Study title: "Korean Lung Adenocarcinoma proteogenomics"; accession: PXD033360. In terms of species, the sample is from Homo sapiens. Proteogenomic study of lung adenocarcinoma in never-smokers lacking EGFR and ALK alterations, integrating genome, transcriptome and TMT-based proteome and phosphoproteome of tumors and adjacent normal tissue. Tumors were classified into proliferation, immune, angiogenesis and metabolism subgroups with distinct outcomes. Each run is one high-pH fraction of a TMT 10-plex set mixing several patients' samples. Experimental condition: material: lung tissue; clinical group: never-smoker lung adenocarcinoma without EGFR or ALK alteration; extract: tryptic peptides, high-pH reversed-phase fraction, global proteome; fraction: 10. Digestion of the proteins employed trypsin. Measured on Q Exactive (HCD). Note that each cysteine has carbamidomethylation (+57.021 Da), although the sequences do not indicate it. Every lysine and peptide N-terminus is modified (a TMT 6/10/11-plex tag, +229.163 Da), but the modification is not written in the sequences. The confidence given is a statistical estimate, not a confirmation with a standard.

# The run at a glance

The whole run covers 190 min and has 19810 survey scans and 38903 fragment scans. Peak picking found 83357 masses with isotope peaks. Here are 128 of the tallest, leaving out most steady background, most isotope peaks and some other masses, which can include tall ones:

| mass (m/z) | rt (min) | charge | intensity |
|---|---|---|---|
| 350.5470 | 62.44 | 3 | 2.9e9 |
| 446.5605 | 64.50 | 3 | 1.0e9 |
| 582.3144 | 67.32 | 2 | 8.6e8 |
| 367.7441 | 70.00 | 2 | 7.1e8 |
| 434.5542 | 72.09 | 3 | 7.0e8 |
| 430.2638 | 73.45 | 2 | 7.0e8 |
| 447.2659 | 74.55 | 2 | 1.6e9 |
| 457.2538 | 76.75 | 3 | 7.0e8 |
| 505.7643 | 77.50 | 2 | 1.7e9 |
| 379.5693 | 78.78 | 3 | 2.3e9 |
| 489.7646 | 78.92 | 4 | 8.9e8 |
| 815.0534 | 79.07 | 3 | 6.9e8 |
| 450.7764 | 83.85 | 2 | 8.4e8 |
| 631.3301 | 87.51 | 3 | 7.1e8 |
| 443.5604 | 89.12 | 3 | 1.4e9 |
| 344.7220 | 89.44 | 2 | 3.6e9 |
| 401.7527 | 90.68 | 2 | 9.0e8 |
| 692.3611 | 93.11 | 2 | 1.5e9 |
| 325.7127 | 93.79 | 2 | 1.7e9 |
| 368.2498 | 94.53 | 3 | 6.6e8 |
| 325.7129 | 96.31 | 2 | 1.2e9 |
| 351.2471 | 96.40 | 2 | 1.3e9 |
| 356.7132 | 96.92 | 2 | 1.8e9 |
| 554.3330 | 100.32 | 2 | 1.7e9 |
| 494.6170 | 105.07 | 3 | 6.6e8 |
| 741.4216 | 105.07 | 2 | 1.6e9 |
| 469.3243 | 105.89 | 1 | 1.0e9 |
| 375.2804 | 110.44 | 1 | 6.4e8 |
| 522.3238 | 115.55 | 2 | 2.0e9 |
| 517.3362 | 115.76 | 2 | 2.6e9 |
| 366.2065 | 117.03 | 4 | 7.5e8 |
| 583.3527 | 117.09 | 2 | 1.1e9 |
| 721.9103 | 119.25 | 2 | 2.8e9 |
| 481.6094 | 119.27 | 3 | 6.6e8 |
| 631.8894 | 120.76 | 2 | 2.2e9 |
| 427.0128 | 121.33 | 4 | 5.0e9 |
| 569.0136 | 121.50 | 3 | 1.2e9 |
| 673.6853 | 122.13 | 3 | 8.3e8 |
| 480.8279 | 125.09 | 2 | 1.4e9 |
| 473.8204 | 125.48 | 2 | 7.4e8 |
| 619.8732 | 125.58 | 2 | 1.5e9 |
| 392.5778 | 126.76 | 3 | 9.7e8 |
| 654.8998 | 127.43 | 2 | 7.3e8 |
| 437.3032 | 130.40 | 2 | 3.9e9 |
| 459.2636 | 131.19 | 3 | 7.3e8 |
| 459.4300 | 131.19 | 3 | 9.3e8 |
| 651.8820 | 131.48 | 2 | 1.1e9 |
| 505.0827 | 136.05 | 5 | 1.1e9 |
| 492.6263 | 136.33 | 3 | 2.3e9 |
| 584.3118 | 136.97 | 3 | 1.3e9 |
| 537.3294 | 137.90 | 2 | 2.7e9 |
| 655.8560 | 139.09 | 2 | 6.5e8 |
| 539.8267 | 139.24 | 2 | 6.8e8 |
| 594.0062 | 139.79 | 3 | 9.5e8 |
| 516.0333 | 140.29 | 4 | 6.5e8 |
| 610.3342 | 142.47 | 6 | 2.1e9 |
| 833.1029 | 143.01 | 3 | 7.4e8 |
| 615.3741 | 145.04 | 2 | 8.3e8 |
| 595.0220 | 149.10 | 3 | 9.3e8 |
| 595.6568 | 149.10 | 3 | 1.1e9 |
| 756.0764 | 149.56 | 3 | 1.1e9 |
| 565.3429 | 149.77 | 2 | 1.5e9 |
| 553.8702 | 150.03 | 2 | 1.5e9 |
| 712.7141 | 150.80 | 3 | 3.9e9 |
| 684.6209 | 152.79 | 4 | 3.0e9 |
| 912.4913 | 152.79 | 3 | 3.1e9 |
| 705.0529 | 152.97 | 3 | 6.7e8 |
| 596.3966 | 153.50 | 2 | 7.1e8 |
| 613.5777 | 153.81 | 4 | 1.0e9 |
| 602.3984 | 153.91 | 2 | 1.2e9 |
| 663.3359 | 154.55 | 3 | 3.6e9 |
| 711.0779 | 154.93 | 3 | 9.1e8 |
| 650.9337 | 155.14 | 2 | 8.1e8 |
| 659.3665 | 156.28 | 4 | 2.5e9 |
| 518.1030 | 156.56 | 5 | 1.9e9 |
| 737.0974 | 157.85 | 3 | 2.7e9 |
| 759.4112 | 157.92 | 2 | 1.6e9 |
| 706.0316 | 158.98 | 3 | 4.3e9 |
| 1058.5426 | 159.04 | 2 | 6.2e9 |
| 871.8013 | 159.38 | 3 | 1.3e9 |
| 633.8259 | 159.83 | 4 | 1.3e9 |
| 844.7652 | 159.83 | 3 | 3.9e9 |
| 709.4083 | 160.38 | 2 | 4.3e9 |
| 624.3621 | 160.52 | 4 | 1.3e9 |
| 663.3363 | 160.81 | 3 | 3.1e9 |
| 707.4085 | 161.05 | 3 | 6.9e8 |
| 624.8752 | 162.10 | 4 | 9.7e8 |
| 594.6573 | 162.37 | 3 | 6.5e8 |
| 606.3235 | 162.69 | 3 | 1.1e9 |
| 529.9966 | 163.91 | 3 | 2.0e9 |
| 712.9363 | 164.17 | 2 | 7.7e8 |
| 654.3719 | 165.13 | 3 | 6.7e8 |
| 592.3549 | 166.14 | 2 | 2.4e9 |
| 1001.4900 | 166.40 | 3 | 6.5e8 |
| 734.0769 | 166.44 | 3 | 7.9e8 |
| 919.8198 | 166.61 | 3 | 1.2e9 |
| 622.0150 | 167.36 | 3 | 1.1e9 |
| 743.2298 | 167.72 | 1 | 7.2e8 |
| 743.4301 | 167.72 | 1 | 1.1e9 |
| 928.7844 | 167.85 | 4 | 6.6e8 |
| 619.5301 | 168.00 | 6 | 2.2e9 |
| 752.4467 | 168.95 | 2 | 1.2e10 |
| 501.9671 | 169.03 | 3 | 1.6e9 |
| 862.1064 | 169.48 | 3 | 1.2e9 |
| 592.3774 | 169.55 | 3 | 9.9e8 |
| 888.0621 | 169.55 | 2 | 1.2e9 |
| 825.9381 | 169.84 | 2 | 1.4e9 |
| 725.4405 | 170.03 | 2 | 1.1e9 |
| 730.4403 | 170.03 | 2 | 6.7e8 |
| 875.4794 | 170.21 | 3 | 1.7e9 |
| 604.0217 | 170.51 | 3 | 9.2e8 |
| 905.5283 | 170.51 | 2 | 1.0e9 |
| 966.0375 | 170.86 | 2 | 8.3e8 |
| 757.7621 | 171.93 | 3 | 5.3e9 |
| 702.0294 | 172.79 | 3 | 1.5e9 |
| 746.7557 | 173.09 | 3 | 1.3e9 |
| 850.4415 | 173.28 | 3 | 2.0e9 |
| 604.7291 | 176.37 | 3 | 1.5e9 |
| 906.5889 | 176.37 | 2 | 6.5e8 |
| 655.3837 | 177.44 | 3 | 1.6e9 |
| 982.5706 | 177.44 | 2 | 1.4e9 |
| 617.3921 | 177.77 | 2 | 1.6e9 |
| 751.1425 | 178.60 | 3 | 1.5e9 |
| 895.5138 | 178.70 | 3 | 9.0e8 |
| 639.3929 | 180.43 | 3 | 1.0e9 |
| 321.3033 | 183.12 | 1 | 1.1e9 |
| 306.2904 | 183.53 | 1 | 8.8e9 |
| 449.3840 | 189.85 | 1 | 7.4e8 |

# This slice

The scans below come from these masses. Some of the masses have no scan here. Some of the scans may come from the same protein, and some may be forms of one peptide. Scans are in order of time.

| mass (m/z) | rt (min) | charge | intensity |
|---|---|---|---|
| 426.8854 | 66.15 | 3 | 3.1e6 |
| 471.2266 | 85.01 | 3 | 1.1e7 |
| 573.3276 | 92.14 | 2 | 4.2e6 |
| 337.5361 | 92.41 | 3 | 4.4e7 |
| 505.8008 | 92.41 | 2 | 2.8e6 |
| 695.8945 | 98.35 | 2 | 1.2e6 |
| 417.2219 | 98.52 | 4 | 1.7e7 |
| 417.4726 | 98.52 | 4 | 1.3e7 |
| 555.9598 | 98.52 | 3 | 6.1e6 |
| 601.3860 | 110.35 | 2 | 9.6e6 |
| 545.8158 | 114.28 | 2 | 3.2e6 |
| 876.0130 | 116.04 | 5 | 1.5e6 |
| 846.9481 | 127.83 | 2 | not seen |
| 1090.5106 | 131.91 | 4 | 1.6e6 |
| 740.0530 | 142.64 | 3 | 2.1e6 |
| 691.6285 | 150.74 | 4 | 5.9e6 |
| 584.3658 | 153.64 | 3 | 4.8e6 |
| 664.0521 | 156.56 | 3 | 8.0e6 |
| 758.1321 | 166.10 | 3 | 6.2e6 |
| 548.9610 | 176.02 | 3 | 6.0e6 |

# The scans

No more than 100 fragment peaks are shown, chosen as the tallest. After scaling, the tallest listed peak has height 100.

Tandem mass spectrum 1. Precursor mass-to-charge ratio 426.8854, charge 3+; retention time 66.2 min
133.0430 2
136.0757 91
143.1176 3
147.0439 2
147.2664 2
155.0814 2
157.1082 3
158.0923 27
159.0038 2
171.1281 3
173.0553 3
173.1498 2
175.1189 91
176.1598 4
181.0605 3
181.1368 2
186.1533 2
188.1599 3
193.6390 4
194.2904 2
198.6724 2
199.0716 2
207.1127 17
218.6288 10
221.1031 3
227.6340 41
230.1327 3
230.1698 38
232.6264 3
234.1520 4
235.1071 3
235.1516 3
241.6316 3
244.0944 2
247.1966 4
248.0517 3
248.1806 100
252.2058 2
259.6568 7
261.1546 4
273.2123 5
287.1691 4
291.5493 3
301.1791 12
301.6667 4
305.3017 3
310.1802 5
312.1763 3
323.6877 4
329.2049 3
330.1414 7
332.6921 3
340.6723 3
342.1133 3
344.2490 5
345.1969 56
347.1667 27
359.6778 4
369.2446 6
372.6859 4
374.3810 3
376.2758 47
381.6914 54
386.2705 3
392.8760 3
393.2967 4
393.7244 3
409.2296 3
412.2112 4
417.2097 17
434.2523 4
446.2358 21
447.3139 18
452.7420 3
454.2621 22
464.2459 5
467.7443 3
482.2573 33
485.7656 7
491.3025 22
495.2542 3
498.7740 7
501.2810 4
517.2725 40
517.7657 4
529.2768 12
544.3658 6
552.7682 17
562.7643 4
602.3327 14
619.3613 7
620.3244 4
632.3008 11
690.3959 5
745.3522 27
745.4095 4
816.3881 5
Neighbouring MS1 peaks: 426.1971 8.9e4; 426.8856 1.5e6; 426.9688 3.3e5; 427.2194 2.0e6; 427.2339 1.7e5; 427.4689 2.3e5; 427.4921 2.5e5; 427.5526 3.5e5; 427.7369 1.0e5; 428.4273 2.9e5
Labelled peaks: 175.1189 y1; 347.1667 y3; 446.2358 y4; 517.2725 y5; 632.3008 y6; 386.2705 b1; 193.6390 b1^2+; 381.6914 b4^2+; 417.2097 b5^2+; 495.2542 b7^2+; 552.7682 b8^2+; 157.1082 y1-H2O; 158.0923 y1-NH3; 330.1414 y3-NH3; 529.2768 b2-NH3; 745.3522 b4-NH3; 372.6859 b4-H2O^2+; 816.3881 b5-NH3; 133.0430 imm. C(cam); 230.1698 intact tag
Putative peptide: RCTDAVGDR
ID confidence: very strong, 99%
Not ruled out: none in contention
Source protein: Complement component C9 (C9, P02748)

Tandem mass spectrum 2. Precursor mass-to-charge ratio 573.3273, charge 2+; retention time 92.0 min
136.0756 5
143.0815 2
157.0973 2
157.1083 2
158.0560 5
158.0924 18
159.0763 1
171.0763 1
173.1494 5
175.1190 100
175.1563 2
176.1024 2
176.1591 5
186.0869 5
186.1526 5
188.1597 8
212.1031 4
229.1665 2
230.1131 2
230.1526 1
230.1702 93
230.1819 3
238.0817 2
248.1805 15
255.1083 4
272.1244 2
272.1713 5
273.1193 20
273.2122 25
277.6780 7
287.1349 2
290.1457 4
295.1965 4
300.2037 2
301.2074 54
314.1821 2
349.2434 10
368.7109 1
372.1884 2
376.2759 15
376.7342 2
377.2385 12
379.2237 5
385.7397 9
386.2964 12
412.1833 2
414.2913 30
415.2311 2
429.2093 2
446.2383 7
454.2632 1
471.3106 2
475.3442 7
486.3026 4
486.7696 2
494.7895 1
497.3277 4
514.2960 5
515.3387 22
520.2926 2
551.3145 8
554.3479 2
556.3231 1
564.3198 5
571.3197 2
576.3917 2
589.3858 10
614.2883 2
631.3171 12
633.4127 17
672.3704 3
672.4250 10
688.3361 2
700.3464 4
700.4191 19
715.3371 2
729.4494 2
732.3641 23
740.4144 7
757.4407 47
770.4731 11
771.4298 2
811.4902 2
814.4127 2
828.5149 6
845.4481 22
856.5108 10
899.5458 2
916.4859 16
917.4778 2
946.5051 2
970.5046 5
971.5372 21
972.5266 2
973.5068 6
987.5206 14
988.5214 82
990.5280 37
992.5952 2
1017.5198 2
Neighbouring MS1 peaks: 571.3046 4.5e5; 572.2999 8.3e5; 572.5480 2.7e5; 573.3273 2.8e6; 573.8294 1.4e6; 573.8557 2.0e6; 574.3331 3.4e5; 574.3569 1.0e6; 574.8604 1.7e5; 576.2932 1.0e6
Labelled peaks: 175.1190 y1; 290.1457 y2; 446.2383 y4; 631.3171 y6; 732.3641 y7; 845.4481 y8; 301.2074 b1; 414.2913 b2; 515.3387 b3; 700.4191 b5; 757.4407 b6; 856.5108 b7; 971.5372 b8; 157.1083 y1-H2O; 158.0924 y1-NH3; 273.1193 y2-NH3; 372.1884 y3-NH3; 429.2093 y4-NH3; 614.2883 y6-NH3; 715.3371 y7-NH3; 497.3277 b3-H2O; 554.3479 b4-H2O; 740.4144 b6-NH3; 273.2122 a1; 386.2964 a2; 672.4250 a5; 729.4494 a6; 828.5149 a7; 564.3198 precursor-H2O^2+; 157.0973 internal GV; 159.0763 internal TG; 186.0869 internal GQ; 272.1244 internal GVD; 287.1349 internal TGQ; 230.1702 intact tag
Putative peptide: AITGQGVDR
ID confidence: very strong, 99%
Not ruled out: none in contention
Source protein: Annexin A9 (ANXA9, O76027)

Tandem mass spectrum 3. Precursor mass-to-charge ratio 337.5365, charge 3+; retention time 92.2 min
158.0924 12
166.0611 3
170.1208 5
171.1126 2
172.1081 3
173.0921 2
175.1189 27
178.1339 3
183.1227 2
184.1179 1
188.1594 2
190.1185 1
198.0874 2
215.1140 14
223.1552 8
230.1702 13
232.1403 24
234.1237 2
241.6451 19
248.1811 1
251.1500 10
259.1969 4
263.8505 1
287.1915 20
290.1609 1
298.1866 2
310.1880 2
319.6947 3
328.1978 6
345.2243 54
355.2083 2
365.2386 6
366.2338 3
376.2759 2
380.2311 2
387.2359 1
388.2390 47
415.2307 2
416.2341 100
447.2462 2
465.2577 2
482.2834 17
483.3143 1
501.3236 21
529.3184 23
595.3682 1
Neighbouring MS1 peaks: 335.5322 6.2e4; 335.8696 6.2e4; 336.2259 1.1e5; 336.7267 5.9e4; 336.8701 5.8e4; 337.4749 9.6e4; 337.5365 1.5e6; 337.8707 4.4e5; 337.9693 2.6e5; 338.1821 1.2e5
Labelled peaks: 175.1189 y1; 232.1403 y2; 345.2243 y3; 482.2834 y4; 241.6451 y4^2+; 595.3682 y5; 298.1866 y5^2+; 287.1915 b1; 416.2341 b2; 529.3184 b3; 158.0924 y1-NH3; 215.1140 y2-NH3; 328.1978 y3-NH3; 465.2577 y4-NH3; 259.1969 a1; 388.2390 a2; 501.3236 a3; 171.1126 internal LG; 223.1552 internal IH-CO; 251.1500 internal IH; 230.1702 intact tag
Putative peptide: GEIHLGR
ID confidence: very strong, 99%
Not ruled out: none in contention
Source protein: Complement component C9 (C9, P02748)

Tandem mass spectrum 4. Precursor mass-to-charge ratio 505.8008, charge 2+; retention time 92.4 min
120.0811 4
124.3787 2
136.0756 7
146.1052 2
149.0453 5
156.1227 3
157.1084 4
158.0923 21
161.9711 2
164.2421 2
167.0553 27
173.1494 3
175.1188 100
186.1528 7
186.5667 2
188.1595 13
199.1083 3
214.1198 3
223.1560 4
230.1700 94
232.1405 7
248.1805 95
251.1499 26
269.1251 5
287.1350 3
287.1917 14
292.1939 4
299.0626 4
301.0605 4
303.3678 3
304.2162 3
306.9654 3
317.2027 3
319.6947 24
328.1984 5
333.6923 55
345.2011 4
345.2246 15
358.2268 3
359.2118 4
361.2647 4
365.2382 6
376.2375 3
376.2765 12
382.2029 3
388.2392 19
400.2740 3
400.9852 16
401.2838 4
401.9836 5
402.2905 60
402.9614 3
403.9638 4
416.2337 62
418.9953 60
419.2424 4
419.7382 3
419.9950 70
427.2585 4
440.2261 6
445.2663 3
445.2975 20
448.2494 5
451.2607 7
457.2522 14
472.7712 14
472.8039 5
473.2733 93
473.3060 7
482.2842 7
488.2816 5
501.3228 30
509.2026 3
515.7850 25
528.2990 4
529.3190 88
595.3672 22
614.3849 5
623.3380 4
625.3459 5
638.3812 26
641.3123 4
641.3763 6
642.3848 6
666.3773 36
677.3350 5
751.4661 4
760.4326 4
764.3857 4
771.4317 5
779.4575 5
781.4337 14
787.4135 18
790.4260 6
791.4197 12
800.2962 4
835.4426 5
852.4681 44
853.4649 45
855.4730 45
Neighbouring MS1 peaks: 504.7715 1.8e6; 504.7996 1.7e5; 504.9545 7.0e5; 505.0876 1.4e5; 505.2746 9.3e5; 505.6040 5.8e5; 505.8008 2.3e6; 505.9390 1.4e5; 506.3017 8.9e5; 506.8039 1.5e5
Same neutral mass as scan 3, in a different charge state and at about the same time. Shared peaks include that scan's b1, b2, b3, y1, y2, y3, y4 and y5.
Labelled peaks: 175.1188 y1; 232.1405 y2; 345.2246 y3; 482.2842 y4; 595.3672 y5; 287.1917 b1; 416.2337 b2; 529.3190 b3; 666.3773 b4; 333.6923 b4^2+; 779.4575 b5; 157.1084 y1-H2O; 158.0923 y1-NH3; 328.1984 y3-NH3; 388.2392 a2; 501.3228 a3; 638.3812 a4; 751.4661 a5; 230.1700 intact tag
Putative peptide: GEIHLGR
ID confidence: very strong, 99%
Not ruled out: none in contention
Source protein: Complement component C9 (C9, P02748)

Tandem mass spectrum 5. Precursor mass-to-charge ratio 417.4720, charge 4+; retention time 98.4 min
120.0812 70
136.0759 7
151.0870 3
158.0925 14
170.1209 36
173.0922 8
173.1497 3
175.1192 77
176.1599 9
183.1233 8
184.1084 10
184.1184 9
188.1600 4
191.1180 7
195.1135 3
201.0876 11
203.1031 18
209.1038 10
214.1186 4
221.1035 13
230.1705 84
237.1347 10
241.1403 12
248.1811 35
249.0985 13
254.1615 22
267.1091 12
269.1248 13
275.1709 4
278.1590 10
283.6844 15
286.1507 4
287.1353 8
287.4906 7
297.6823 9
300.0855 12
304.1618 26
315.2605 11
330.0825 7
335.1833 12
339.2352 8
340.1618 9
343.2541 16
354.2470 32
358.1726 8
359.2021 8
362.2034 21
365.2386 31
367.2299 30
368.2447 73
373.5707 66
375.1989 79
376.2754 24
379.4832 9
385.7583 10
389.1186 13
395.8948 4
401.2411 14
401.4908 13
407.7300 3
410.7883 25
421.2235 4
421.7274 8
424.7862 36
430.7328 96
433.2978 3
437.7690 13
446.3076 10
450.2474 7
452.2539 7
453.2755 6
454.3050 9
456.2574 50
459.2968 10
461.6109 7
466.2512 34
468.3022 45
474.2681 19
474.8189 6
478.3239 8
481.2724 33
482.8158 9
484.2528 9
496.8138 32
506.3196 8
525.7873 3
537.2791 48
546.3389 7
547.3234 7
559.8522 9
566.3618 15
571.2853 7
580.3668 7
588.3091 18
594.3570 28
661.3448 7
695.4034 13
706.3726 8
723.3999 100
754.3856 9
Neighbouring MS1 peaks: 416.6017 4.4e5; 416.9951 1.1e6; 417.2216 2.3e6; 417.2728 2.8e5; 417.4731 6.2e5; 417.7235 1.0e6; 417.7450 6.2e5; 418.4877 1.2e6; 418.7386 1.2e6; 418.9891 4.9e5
Labelled peaks: 175.1192 y1; 304.1618 y2; 375.1989 y3; 474.2681 y4; 588.3091 y5; 367.2299 b1; 184.1184 b1^2+; 481.2724 b2; 241.1403 b2^2+; 594.3570 b3; 297.6823 b3^2+; 723.3999 b4; 362.2034 b4^2+; 430.7328 b5^2+; 287.4906 b5^3+; 466.2512 b6^2+; 158.0925 y1-NH3; 286.1507 y2-H2O; 287.1353 y2-NH3; 456.2574 y4-H2O; 571.2853 y5-NH3; 706.3726 b4-NH3; 421.7274 b5-H2O^2+; 339.2352 a1; 453.2755 a2; 566.3618 a3; 695.4034 a4; 173.0922 internal AE-CO; 201.0876 internal AE; 209.1038 internal HA; 214.1186 internal NV; 249.0985 internal EH-H2O; 267.1091 internal EH; 120.0812 imm. F; 230.1705 intact tag
Putative peptide: HNLEHAFNVAER via the M+1 peak
ID confidence: very strong, 99%
Not ruled out: none in contention
Source protein: Spectrin beta chain, erythrocytic (SPTB, P11277)

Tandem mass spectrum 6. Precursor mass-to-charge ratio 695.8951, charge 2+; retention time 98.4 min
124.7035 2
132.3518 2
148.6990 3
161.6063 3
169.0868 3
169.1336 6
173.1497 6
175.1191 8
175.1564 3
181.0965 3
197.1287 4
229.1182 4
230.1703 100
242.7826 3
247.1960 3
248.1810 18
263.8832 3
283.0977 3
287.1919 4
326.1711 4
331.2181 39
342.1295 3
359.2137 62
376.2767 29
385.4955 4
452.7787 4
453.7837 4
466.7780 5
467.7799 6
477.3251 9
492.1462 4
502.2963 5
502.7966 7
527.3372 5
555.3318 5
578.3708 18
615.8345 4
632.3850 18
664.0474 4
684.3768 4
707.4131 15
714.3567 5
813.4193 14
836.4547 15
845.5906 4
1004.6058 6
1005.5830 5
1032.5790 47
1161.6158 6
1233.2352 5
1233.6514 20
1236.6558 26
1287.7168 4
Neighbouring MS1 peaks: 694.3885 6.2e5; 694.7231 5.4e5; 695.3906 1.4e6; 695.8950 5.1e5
Labelled peaks: 376.2767 y1; 477.3251 y2; 578.3708 y3; 707.4131 y4; 836.4547 y5; 1032.5790 y7; 359.2137 b1; 555.3318 b3; 684.3768 b4; 813.4193 b5; 331.2181 a1; 527.3372 a3; 169.1336 internal PV-CO; 197.1287 internal PV; 229.1182 internal VE; 326.1711 internal PVE; 230.1703 intact tag
Putative peptide: EPVEETTK
ID confidence: very strong, 99%
Not ruled out: none in contention
Source protein: Protein TASOR (TASOR, Q9UK61)

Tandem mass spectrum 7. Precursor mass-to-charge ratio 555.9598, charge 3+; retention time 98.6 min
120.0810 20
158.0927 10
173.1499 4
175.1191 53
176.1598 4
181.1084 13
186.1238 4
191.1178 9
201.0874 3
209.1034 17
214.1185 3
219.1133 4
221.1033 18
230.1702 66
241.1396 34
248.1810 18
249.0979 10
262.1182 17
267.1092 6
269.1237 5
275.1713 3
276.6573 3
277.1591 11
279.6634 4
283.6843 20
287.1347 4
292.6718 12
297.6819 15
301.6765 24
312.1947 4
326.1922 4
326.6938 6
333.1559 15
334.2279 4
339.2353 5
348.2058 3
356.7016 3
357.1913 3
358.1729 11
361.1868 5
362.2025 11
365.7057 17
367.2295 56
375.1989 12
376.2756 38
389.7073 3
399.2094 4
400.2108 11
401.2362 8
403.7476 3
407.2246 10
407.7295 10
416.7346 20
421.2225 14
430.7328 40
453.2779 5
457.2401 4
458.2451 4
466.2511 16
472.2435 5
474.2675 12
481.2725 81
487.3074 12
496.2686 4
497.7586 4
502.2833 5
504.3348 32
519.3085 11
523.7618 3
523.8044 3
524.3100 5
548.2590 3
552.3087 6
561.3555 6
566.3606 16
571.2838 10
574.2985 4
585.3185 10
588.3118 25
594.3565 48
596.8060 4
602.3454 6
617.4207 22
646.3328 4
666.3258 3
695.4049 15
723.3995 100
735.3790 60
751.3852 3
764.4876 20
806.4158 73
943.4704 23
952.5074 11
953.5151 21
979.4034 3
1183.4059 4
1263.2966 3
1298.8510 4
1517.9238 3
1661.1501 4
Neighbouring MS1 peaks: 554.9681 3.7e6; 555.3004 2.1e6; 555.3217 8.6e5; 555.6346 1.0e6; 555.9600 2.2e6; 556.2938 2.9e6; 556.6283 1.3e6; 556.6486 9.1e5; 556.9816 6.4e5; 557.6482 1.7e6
Labelled peaks: 175.1191 y1; 375.1989 y3; 474.2675 y4; 588.3118 y5; 735.3790 y6; 806.4158 y7; 943.4704 y8; 472.2435 y8^2+; 367.2295 b1; 481.2725 b2; 241.1396 b2^2+; 594.3565 b3; 297.6819 b3^2+; 723.3995 b4; 362.2025 b4^2+; 430.7328 b5^2+; 466.2511 b6^2+; 596.8060 b8^2+; 158.0927 y1-NH3; 287.1347 y2-NH3; 357.1913 y3-H2O; 358.1729 y3-NH3; 457.2401 y4-NH3; 571.2838 y5-NH3; 339.2353 a1; 453.2779 a2; 566.3606 a3; 695.4049 a4; 181.1084 internal HA-CO; 186.1238 internal NV-CO; 191.1178 internal AF-CO; 201.0874 internal AE; 209.1034 internal HA; 214.1185 internal NV; 219.1133 internal AF; 249.0979 internal EH-H2O; 262.1182 internal FN; 267.1092 internal EH; 333.1559 internal AFN; 361.1868 internal FNV; 120.0810 imm. F; 230.1702 intact tag
Putative peptide: HNLEHAFNVAER
ID confidence: very strong, 99%
Not ruled out: none in contention
Source protein: Spectrin beta chain, erythrocytic (SPTB, P11277)

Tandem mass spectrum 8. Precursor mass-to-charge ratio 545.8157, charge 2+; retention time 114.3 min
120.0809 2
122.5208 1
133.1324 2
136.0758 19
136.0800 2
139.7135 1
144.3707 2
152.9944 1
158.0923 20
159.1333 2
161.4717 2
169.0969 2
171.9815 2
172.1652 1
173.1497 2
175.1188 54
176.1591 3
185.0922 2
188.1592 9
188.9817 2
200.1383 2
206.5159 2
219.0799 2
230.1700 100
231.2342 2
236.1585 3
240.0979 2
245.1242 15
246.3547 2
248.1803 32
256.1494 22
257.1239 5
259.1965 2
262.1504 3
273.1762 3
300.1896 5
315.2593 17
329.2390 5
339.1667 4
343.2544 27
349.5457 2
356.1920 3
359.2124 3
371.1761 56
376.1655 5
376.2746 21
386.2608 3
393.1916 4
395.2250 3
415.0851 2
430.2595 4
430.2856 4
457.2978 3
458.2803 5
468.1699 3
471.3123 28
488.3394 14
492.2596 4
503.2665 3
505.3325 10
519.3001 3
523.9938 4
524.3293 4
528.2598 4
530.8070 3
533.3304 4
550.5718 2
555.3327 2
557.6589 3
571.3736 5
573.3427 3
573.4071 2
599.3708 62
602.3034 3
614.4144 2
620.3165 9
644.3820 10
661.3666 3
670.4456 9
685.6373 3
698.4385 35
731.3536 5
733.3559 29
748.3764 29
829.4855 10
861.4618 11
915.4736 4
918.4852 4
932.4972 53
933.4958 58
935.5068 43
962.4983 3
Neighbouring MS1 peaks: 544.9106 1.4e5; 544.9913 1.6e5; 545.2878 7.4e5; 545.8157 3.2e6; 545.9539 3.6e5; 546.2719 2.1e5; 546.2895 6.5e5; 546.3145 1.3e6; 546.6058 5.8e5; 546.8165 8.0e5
Labelled peaks: 175.1188 y1; 262.1504 y2; 393.1916 y3; 492.2596 y4; 620.3165 y5; 748.3764 y6; 343.2544 b1; 471.3123 b2; 599.3708 b3; 698.4385 b4; 829.4855 b5; 158.0923 y1-NH3; 245.1242 y2-NH3; 376.1655 y3-NH3; 602.3034 y5-H2O; 731.3536 y6-NH3; 315.2593 a1; 571.3736 a3; 670.4456 a4; 356.1920 internal QQV; 230.1700 intact tag
Putative peptide: LQQVMSR
ID confidence: very strong, 99%
Not ruled out: none in contention
Source protein: Spectrin beta chain, erythrocytic (SPTB, P11277)

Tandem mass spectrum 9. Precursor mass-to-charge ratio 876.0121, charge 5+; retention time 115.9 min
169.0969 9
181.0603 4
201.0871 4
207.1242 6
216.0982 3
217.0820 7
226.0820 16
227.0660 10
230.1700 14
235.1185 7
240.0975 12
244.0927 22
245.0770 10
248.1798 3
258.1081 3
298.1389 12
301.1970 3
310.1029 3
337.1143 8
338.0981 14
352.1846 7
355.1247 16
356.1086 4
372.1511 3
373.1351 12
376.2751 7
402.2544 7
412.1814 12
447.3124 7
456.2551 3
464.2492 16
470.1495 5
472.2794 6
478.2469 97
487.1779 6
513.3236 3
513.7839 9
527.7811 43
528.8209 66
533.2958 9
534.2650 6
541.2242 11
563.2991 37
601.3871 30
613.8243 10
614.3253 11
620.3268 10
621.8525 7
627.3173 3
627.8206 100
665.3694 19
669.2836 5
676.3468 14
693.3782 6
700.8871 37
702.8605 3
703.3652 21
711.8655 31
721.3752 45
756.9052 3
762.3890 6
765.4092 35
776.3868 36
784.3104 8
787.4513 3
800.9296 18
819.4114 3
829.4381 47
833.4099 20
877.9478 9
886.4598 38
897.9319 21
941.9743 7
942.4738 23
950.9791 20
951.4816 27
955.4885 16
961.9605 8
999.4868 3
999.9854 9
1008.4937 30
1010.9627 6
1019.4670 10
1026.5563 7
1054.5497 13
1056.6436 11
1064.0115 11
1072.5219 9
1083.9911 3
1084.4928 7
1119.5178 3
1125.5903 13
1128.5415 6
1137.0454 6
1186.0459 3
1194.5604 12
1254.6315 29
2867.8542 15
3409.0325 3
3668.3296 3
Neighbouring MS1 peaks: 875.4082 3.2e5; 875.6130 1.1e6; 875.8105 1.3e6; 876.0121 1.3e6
Labelled peaks: 376.2751 y1; 447.3124 y2; 402.2544 b2; 533.2958 b3; 620.3268 b4; 721.3752 b5; 955.4885 b7; 478.2469 b7^2+; 1054.5497 b8; 527.7811 b8^2+; 1125.5903 b9; 563.2991 b9^2+; 1254.6315 b10; 627.8206 b10^2+; 676.3468 b11^2+; 711.8655 b12^2+; 776.3868 b13^2+; 833.4099 b14^2+; 897.9319 b15^2+; 961.9605 b16^2+; 1019.4670 b17^2+; 1083.9911 b18^2+; 601.3871 y4-CH4SO; 787.4513 y6-CH4SO; 703.3652 b5-H2O; 702.8605 b12-H2O^2+; 1010.9627 b17-NH3^2+; 693.3782 a5; 1026.5563 a8; 169.0969 internal PA; 201.0871 internal AE; 207.1242 internal PH-CO; 216.0982 internal EN-CO; 217.0820 internal DE-CO; 226.0820 internal EN-H2O; 227.0660 internal DE-H2O; 235.1185 internal PH; 240.0975 internal EQ-H2O; 244.0927 internal EN; 245.0770 internal DE; 258.1081 internal EQ; 298.1389 internal AEP; 355.1247 internal ENE-H2O; 372.1511 internal NEQ; 373.1351 internal ENE; 412.1814 internal PAEN; 456.2551 internal ADLR; 487.1779 internal NEQD; 534.2650 internal PHVAE; 541.2242 internal PAENE; 669.2836 internal PAENEQ; 230.1700 intact tag; 1084.4928 b18^2+ M+1
Putative peptide: TAMSTPHVAEPAENEQDEQDENGAEASADLRADAM(ox)AK via the M+2 peak
ID confidence: strong, 85%
Not ruled out: TAMSTPHVAEPAENEQDEQDEN(deam)GAEASADLRADAM(ox)AK via the M+1 peak - very weak, 10%
A deamidated peptide is hard to tell from a heavier isotope of the unmodified one.
Source protein: Moesin (MSN, P26038)

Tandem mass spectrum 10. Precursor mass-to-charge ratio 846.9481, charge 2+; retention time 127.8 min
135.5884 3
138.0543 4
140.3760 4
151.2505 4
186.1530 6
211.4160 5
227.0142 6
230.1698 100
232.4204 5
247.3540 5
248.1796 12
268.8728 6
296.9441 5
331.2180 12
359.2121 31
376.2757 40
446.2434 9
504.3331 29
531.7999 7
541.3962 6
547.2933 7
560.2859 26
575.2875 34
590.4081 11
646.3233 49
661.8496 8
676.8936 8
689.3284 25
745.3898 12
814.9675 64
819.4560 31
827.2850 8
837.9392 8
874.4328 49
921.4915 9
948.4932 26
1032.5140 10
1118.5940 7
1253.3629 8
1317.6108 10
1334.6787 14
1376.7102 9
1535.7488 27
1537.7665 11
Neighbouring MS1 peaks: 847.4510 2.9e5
Labelled peaks: 376.2757 y1; 504.3331 y2; 819.4560 y4; 948.4932 y5; 1118.5940 y7; 1334.6787 y9; 359.2121 b1; 446.2434 b2; 575.2875 b3; 646.3233 b4; 745.3898 b5; 874.4328 b6; 1317.6108 b9; 331.2180 a1; 547.2933 a3; 837.9392 precursor-H2O^2+; 230.1698 intact tag
Putative peptide: ESEAVEWQ(deam)QK
ID confidence: strong, 95%
Not ruled out: none in contention
Source protein: Moesin (MSN, P26038)

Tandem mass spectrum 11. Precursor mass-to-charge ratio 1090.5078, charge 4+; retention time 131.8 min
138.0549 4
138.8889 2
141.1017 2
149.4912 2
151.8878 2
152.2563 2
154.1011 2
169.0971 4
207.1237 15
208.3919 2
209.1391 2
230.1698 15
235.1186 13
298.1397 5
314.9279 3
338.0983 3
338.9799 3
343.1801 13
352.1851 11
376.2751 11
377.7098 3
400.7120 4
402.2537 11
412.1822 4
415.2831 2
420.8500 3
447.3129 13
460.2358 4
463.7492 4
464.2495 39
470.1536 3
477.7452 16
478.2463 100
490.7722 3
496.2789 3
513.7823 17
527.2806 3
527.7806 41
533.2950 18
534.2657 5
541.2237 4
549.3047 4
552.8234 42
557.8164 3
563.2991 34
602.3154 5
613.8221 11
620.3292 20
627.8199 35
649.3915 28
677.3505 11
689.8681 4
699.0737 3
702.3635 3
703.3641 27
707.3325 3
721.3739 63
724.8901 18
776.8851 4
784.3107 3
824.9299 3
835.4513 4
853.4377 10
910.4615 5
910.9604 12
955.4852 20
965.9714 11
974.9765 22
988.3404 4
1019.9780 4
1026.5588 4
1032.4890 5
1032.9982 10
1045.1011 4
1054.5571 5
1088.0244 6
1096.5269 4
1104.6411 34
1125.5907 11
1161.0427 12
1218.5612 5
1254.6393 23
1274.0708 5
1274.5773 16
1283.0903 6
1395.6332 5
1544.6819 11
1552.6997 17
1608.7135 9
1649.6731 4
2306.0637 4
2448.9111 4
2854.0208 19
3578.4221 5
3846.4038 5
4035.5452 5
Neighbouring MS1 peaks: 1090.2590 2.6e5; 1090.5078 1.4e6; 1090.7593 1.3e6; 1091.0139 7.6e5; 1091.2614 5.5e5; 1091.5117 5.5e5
Labelled peaks: 376.2751 y1; 447.3129 y2; 649.3915 y4; 835.4513 y6; 496.2789 y7^2+; 1104.6411 y8; 552.8234 y8^2+; 724.8901 y12^2+; 824.9299 y14^2+; 853.4377 y15^2+; 910.4615 y16^2+; 974.9765 y17^2+; 1032.4890 y18^2+; 1096.5269 y19^2+; 1161.0427 y20^2+; 1218.5612 y21^2+; 1552.6997 y27^2+; 402.2537 b2; 533.2950 b3; 620.3292 b4; 721.3739 b5; 955.4852 b7; 478.2463 b7^2+; 1054.5571 b8; 527.7806 b8^2+; 1125.5907 b9; 563.2991 b9^2+; 1254.6393 b10; 627.8199 b10^2+; 965.9714 y17-H2O^2+; 1274.0708 y22-NH3^2+; 1608.7135 y28-NH3^2+; 602.3154 b4-H2O; 703.3641 b5-H2O; 1026.5588 a8; 141.1017 internal PA-CO; 169.0971 internal PA; 207.1237 internal PH-CO; 235.1186 internal PH; 298.1397 internal AEP; 412.1822 internal PAEN; 534.2657 internal PHVAE; 541.2237 internal PAENE; 230.1698 intact tag; 910.9604 y16^2+ M+1; 1032.9982 y18^2+ M+1; 1274.5773 y22-NH3^2+ M+1
Putative peptide: TAMSTPHVAEPAENEQDEQDENGAEASADLRADAMAK via the M+1 peak
ID confidence: weak, 60%
Not ruled out: TAMSTPHVAEPAEN(deam)EQDEQDENGAEASADLRADAMAK - very weak, 20%; TAMSTPHVAEPAENEQ(deam)DEQDENGAEASADLRADAMAK - very weak, 20%
A deamidated peptide is hard to tell from a heavier isotope of the unmodified one.
Source protein: Moesin (MSN, P26038)

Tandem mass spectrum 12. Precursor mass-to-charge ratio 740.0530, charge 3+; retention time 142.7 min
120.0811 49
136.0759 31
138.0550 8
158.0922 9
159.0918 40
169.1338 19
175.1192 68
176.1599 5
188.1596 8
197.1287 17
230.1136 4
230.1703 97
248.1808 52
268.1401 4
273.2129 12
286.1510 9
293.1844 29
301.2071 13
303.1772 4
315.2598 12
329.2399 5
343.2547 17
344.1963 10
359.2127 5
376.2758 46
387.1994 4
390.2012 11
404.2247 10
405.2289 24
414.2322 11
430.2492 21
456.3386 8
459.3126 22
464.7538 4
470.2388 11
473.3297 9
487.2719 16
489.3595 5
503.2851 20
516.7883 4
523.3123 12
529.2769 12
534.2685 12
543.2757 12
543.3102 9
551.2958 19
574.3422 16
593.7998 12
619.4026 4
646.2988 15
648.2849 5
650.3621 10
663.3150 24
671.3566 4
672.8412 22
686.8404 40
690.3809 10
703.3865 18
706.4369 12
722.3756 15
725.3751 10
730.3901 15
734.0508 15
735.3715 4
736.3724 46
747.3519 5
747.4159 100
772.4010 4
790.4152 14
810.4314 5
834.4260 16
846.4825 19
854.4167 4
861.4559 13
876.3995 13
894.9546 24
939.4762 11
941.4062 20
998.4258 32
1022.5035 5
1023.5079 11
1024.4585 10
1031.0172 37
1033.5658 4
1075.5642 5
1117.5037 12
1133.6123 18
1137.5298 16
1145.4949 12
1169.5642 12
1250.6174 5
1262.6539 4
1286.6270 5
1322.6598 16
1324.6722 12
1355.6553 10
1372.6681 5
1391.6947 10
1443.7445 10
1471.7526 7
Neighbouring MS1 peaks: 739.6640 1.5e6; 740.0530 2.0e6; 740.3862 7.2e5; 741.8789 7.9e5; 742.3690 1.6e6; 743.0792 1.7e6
Labelled peaks: 175.1192 y1; 303.1772 y2; 404.2247 y3; 551.2958 y4; 650.3621 y5; 747.4159 y6; 846.4825 y7; 516.7883 y8^2+; 1133.6123 y9; 1262.6539 y10; 1391.6947 y11; 894.9546 y15^2+; 301.2071 b1; 430.2492 b2; 487.2719 b3; 671.3566 b5; 414.2322 b6^2+; 543.2757 b8^2+; 593.7998 b9^2+; 1372.6681 b10; 686.8404 b10^2+; 736.3724 b11^2+; 834.4260 b13^2+; 158.0922 y1-NH3; 286.1510 y2-NH3; 387.1994 y3-NH3; 534.2685 y4-NH3; 730.3901 y6-NH3; 810.4314 b6-NH3; 405.2289 b6-H2O^2+; 939.4762 b7-NH3; 470.2388 b7-NH3^2+; 1169.5642 b9-NH3; 1355.6553 b10-NH3; 273.2129 a1; 734.0508 precursor-H2O^3+; 169.1338 internal VP-CO; 197.1287 internal VP; 230.1136 internal TQ; 344.1963 internal PVF; 120.0811 imm. F; 159.0918 imm. W; 230.1703 intact tag
Putative peptide: AEGPSREETWVPVFTQR
ID confidence: very strong, 99%
Not ruled out: none in contention
Source protein: Annexin A9 (ANXA9, O76027)

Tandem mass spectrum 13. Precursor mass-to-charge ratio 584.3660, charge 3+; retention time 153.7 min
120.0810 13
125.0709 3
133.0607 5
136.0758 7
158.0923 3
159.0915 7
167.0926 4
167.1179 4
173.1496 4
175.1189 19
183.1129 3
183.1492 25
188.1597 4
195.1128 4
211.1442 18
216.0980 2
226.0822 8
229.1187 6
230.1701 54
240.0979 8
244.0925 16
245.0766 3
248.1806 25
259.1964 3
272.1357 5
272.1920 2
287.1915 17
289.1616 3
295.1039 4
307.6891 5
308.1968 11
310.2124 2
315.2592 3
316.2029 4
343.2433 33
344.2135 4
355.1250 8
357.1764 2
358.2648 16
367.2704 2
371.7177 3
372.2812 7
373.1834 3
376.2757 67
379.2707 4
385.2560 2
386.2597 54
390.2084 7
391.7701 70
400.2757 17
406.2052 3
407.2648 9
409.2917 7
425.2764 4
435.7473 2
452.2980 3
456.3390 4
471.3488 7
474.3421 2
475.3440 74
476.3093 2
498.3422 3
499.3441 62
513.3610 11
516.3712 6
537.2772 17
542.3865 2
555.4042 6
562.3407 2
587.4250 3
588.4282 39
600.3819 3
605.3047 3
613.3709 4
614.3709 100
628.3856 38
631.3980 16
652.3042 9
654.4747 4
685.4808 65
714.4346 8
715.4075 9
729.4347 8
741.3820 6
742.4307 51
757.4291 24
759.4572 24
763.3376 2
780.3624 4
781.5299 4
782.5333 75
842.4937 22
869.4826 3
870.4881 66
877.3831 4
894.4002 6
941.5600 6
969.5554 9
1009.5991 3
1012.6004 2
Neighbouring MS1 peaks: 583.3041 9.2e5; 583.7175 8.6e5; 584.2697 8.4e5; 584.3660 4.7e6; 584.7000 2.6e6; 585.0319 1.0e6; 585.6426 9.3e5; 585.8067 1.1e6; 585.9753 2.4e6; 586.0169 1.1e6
Labelled peaks: 376.2757 y1; 475.3440 y2; 588.4282 y3; 685.4808 y4; 343.2433 y4^2+; 782.5333 y5; 391.7701 y5^2+; 287.1915 b1; 386.2597 b2; 499.3441 b3; 614.3709 b4; 742.4307 b5; 870.4881 b6; 969.5554 b7; 259.1964 a1; 358.2648 a2; 471.3488 a3; 714.4346 a5; 842.4937 a6; 941.5600 a7; 167.1179 internal PP-CO; 183.1492 internal PL-CO; 195.1128 internal PP; 211.1442 internal PL; 216.0980 internal DQ-CO; 229.1187 internal LD; 244.0925 internal DQ; 308.1968 internal PPL; 310.2124 internal PLV; 357.1764 internal LDQ; 407.2648 internal VPPL; 230.1701 intact tag
Putative peptide: GVLDQQVPPLVK
ID confidence: very strong, 99%
Not ruled out: none in contention
Source protein: Hereditary hemochromatosis protein (HFE, Q30201)

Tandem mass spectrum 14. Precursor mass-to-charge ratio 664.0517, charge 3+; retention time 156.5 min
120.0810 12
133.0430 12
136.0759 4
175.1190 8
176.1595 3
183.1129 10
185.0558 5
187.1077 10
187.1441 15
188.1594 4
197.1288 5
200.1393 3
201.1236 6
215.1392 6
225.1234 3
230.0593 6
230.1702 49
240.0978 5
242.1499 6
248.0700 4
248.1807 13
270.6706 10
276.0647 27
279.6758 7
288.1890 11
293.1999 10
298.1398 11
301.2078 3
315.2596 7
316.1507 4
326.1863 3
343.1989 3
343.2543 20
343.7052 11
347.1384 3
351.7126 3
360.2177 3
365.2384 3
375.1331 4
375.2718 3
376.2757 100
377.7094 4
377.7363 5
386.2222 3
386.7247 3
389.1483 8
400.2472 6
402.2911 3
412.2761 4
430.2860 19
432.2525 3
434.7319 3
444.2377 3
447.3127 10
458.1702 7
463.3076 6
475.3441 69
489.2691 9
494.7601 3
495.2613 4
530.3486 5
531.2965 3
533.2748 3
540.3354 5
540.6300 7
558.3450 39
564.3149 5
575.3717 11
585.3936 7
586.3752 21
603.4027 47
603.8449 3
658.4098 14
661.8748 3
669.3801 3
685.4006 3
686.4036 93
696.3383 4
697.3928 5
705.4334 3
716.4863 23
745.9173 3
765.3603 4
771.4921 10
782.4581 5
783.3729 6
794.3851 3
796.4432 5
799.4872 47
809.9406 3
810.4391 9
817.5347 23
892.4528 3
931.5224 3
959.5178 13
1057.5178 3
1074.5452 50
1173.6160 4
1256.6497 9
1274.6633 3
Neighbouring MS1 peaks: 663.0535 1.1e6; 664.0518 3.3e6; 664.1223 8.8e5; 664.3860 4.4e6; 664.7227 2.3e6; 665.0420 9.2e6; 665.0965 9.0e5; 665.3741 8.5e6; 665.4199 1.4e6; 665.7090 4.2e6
Labelled peaks: 376.2757 y1; 475.3441 y2; 603.4027 y3; 716.4863 y4; 817.5347 y5; 343.2543 b1; 430.2860 b2; 558.3450 b3; 686.4036 b4; 799.4872 b5; 959.5178 b6; 1074.5452 b7; 1173.6160 b8; 1274.6633 b9; 585.3936 y3-H2O; 586.3752 y3-NH3; 412.2761 b2-H2O; 540.3354 b3-H2O; 669.3801 b4-NH3; 782.4581 b5-NH3; 1057.5178 b7-NH3; 1256.6497 b9-H2O; 315.2596 a1; 402.2911 a2; 530.3486 a3; 658.4098 a4; 771.4921 a5; 931.5224 a6; 183.1129 internal VT-H2O; 187.1441 internal TL-CO; 197.1288 internal TL-H2O; 201.1236 internal VT; 215.1392 internal TL; 242.1499 internal QL; 248.0700 internal CD-CO; 276.0647 internal CD; 298.1398 internal DVT-H2O; 316.1507 internal DVT; 343.1989 internal TLQ; 375.1331 internal CDV; 389.1483 internal LCD; 133.0430 imm. C(cam); 230.1702 intact tag
Putative peptide: LSQQLCDVTLQVK
ID confidence: very strong, 99%
Not ruled out: none in contention
Source protein: Kelch-like ECH-associated protein 1 (KEAP1, Q14145)

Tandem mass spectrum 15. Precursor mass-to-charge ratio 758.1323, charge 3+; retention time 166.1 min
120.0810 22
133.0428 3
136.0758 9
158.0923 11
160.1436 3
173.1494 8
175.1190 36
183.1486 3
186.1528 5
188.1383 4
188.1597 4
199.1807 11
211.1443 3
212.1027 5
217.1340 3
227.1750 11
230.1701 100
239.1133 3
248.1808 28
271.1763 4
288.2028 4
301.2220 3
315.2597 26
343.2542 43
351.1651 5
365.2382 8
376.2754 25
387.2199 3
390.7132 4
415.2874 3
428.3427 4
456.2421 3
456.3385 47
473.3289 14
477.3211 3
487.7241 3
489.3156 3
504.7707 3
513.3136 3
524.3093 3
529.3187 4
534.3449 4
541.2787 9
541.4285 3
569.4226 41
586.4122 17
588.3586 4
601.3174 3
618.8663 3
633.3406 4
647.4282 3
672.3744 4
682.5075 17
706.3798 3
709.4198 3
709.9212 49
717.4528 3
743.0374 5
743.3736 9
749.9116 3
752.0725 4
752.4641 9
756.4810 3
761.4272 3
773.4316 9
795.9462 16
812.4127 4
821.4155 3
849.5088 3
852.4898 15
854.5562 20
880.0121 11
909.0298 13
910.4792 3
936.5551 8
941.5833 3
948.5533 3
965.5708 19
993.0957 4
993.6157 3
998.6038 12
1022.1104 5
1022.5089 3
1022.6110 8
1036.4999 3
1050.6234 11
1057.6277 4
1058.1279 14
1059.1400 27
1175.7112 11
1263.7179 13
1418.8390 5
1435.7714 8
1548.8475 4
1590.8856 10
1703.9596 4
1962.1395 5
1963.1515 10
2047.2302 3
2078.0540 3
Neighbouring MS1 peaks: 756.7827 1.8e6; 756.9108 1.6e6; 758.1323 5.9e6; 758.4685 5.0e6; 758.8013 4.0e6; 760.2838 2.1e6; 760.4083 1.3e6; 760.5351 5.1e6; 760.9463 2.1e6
Labelled peaks: 175.1190 y1; 288.2028 y2; 761.4272 y6; 1175.7112 y8; 588.3586 y8^2+; 1418.8390 y11; 709.9212 y11^2+; 1590.8856 y13; 795.9462 y13^2+; 1703.9596 y14; 852.4898 y14^2+; 909.0298 y15^2+; 965.5708 y16^2+; 343.2542 b1; 456.3385 b2; 569.4226 b3; 682.5075 b4; 854.5562 b6; 941.5833 b7; 998.6038 b8; 756.4810 b11^2+; 880.0121 b13^2+; 936.5551 b14^2+; 993.0957 b15^2+; 158.0923 y1-NH3; 271.1763 y2-NH3; 315.2597 a1; 428.3427 a2; 541.4285 a3; 752.4641 precursor-NH3^3+; 199.1807 internal LL-CO; 227.1750 internal LL; 415.2874 internal GK; 133.0428 imm. C(cam); 230.1701 intact tag
Putative peptide: LLLIGDSGVGKSCLLLR
ID confidence: very strong, 99%
Not ruled out: none in contention
Source protein: Ras-related protein Rab-1A (RAB1A, P62820) (or a close relative)

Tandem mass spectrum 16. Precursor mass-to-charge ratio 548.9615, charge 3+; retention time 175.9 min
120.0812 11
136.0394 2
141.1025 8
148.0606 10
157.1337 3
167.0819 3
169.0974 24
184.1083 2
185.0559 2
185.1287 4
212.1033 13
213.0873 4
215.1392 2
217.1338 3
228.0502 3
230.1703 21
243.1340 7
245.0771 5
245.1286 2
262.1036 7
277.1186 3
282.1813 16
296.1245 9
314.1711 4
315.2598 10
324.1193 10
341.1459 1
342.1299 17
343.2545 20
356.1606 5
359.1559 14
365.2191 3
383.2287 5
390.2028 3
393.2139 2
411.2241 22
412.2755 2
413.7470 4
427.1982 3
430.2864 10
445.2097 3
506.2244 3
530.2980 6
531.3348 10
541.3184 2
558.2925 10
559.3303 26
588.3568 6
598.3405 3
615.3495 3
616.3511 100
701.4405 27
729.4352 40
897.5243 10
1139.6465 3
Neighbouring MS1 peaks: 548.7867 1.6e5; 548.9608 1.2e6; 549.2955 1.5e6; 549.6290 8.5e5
Labelled peaks: 148.0606 y1; 262.1036 y2; 359.1559 y3; 506.2244 y4; 343.2545 b1; 430.2864 b2; 559.3303 b3; 616.3511 b4; 729.4352 b5; 897.5243 b7; 1139.6465 b9; 245.0771 y2-NH3; 341.1459 y3-H2O; 342.1299 y3-NH3; 412.2755 b2-H2O; 541.3184 b3-H2O; 598.3405 b4-H2O; 315.2598 a1; 531.3348 a3; 588.3568 a4; 701.4405 a5; 141.1025 internal PA-CO; 157.1337 internal AL-CO; 169.0974 internal PA; 184.1083 internal PN-CO; 185.1287 internal AL; 212.1033 internal PN; 215.1392 internal LE-CO; 217.1338 internal FP-CO; 243.1340 internal LE; 245.1286 internal FP; 277.1186 internal EF; 282.1813 internal LPA; 314.1711 internal ALE; 390.2028 internal LEF; 411.2241 internal PALE; 558.2925 internal PALEF; 120.0812 imm. F; 230.1703 intact tag
Putative peptide: ISEGLPALEFPNE
ID confidence: very strong, 99%
Not ruled out: none in contention
Source protein: Complement component C9 (C9, P02748)

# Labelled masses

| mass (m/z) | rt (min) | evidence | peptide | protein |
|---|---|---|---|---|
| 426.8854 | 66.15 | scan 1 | RCTDAVGDR | C9 |
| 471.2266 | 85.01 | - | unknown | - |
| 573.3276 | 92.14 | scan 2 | AITGQGVDR | ANXA9 |
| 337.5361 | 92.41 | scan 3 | GEIHLGR | C9 |
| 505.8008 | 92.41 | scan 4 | GEIHLGR | C9 |
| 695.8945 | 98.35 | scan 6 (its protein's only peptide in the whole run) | EPVEETTK | TASOR (rests on one peptide) |
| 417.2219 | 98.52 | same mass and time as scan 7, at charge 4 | HNLEHAFNVAER | SPTB |
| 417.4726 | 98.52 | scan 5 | HNLEHAFNVAER via the M+1 peak | SPTB |
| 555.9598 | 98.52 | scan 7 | HNLEHAFNVAER | SPTB |
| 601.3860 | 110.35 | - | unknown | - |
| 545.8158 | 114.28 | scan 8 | LQQVMSR | SPTB |
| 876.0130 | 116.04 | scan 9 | TAMSTPHVAEPAENEQDEQDENGAEASADLRADAM(ox)AK via the M+2 peak | MSN |
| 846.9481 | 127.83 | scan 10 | ESEAVEWQ(deam)QK | MSN |
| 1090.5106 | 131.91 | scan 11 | TAMSTPHVAEPAENEQDEQDENGAEASADLRADAMAK via the M+1 peak (uncertain) | MSN |
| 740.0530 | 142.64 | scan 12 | AEGPSREETWVPVFTQR | ANXA9 |
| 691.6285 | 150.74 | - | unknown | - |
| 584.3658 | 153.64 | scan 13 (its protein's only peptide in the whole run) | GVLDQQVPPLVK | HFE (rests on one peptide) |
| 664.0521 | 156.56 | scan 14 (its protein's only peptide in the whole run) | LSQQLCDVTLQVK | KEAP1 (rests on one peptide) |
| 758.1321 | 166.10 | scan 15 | LLLIGDSGVGKSCLLLR | RAB1A (or a close relative) |
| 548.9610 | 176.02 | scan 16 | ISEGLPALEFPNE | C9 |

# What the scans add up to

- Scans 1, 3, 4 and 16: 3 peptides of Complement component C9 (C9, P02748). These scans cover residues 77-85, 299-305 and 546-558 of its 559 residues.
- Scans 2 and 12: 2 peptides of Annexin A9 (ANXA9, O76027). These scans cover residues 53-61 and 209-225 of its 345 residues.
- Scans 5, 7 and 8: 2 peptides of Spectrin beta chain, erythrocytic (SPTB, P11277). These scans cover residues 232-243 and 1984-1990 of its 2137 residues.
- Scans 9, 10 and 11: 2 peptides of Moesin (MSN, P26038). These scans cover residues 439-448 and 465-501 of its 577 residues.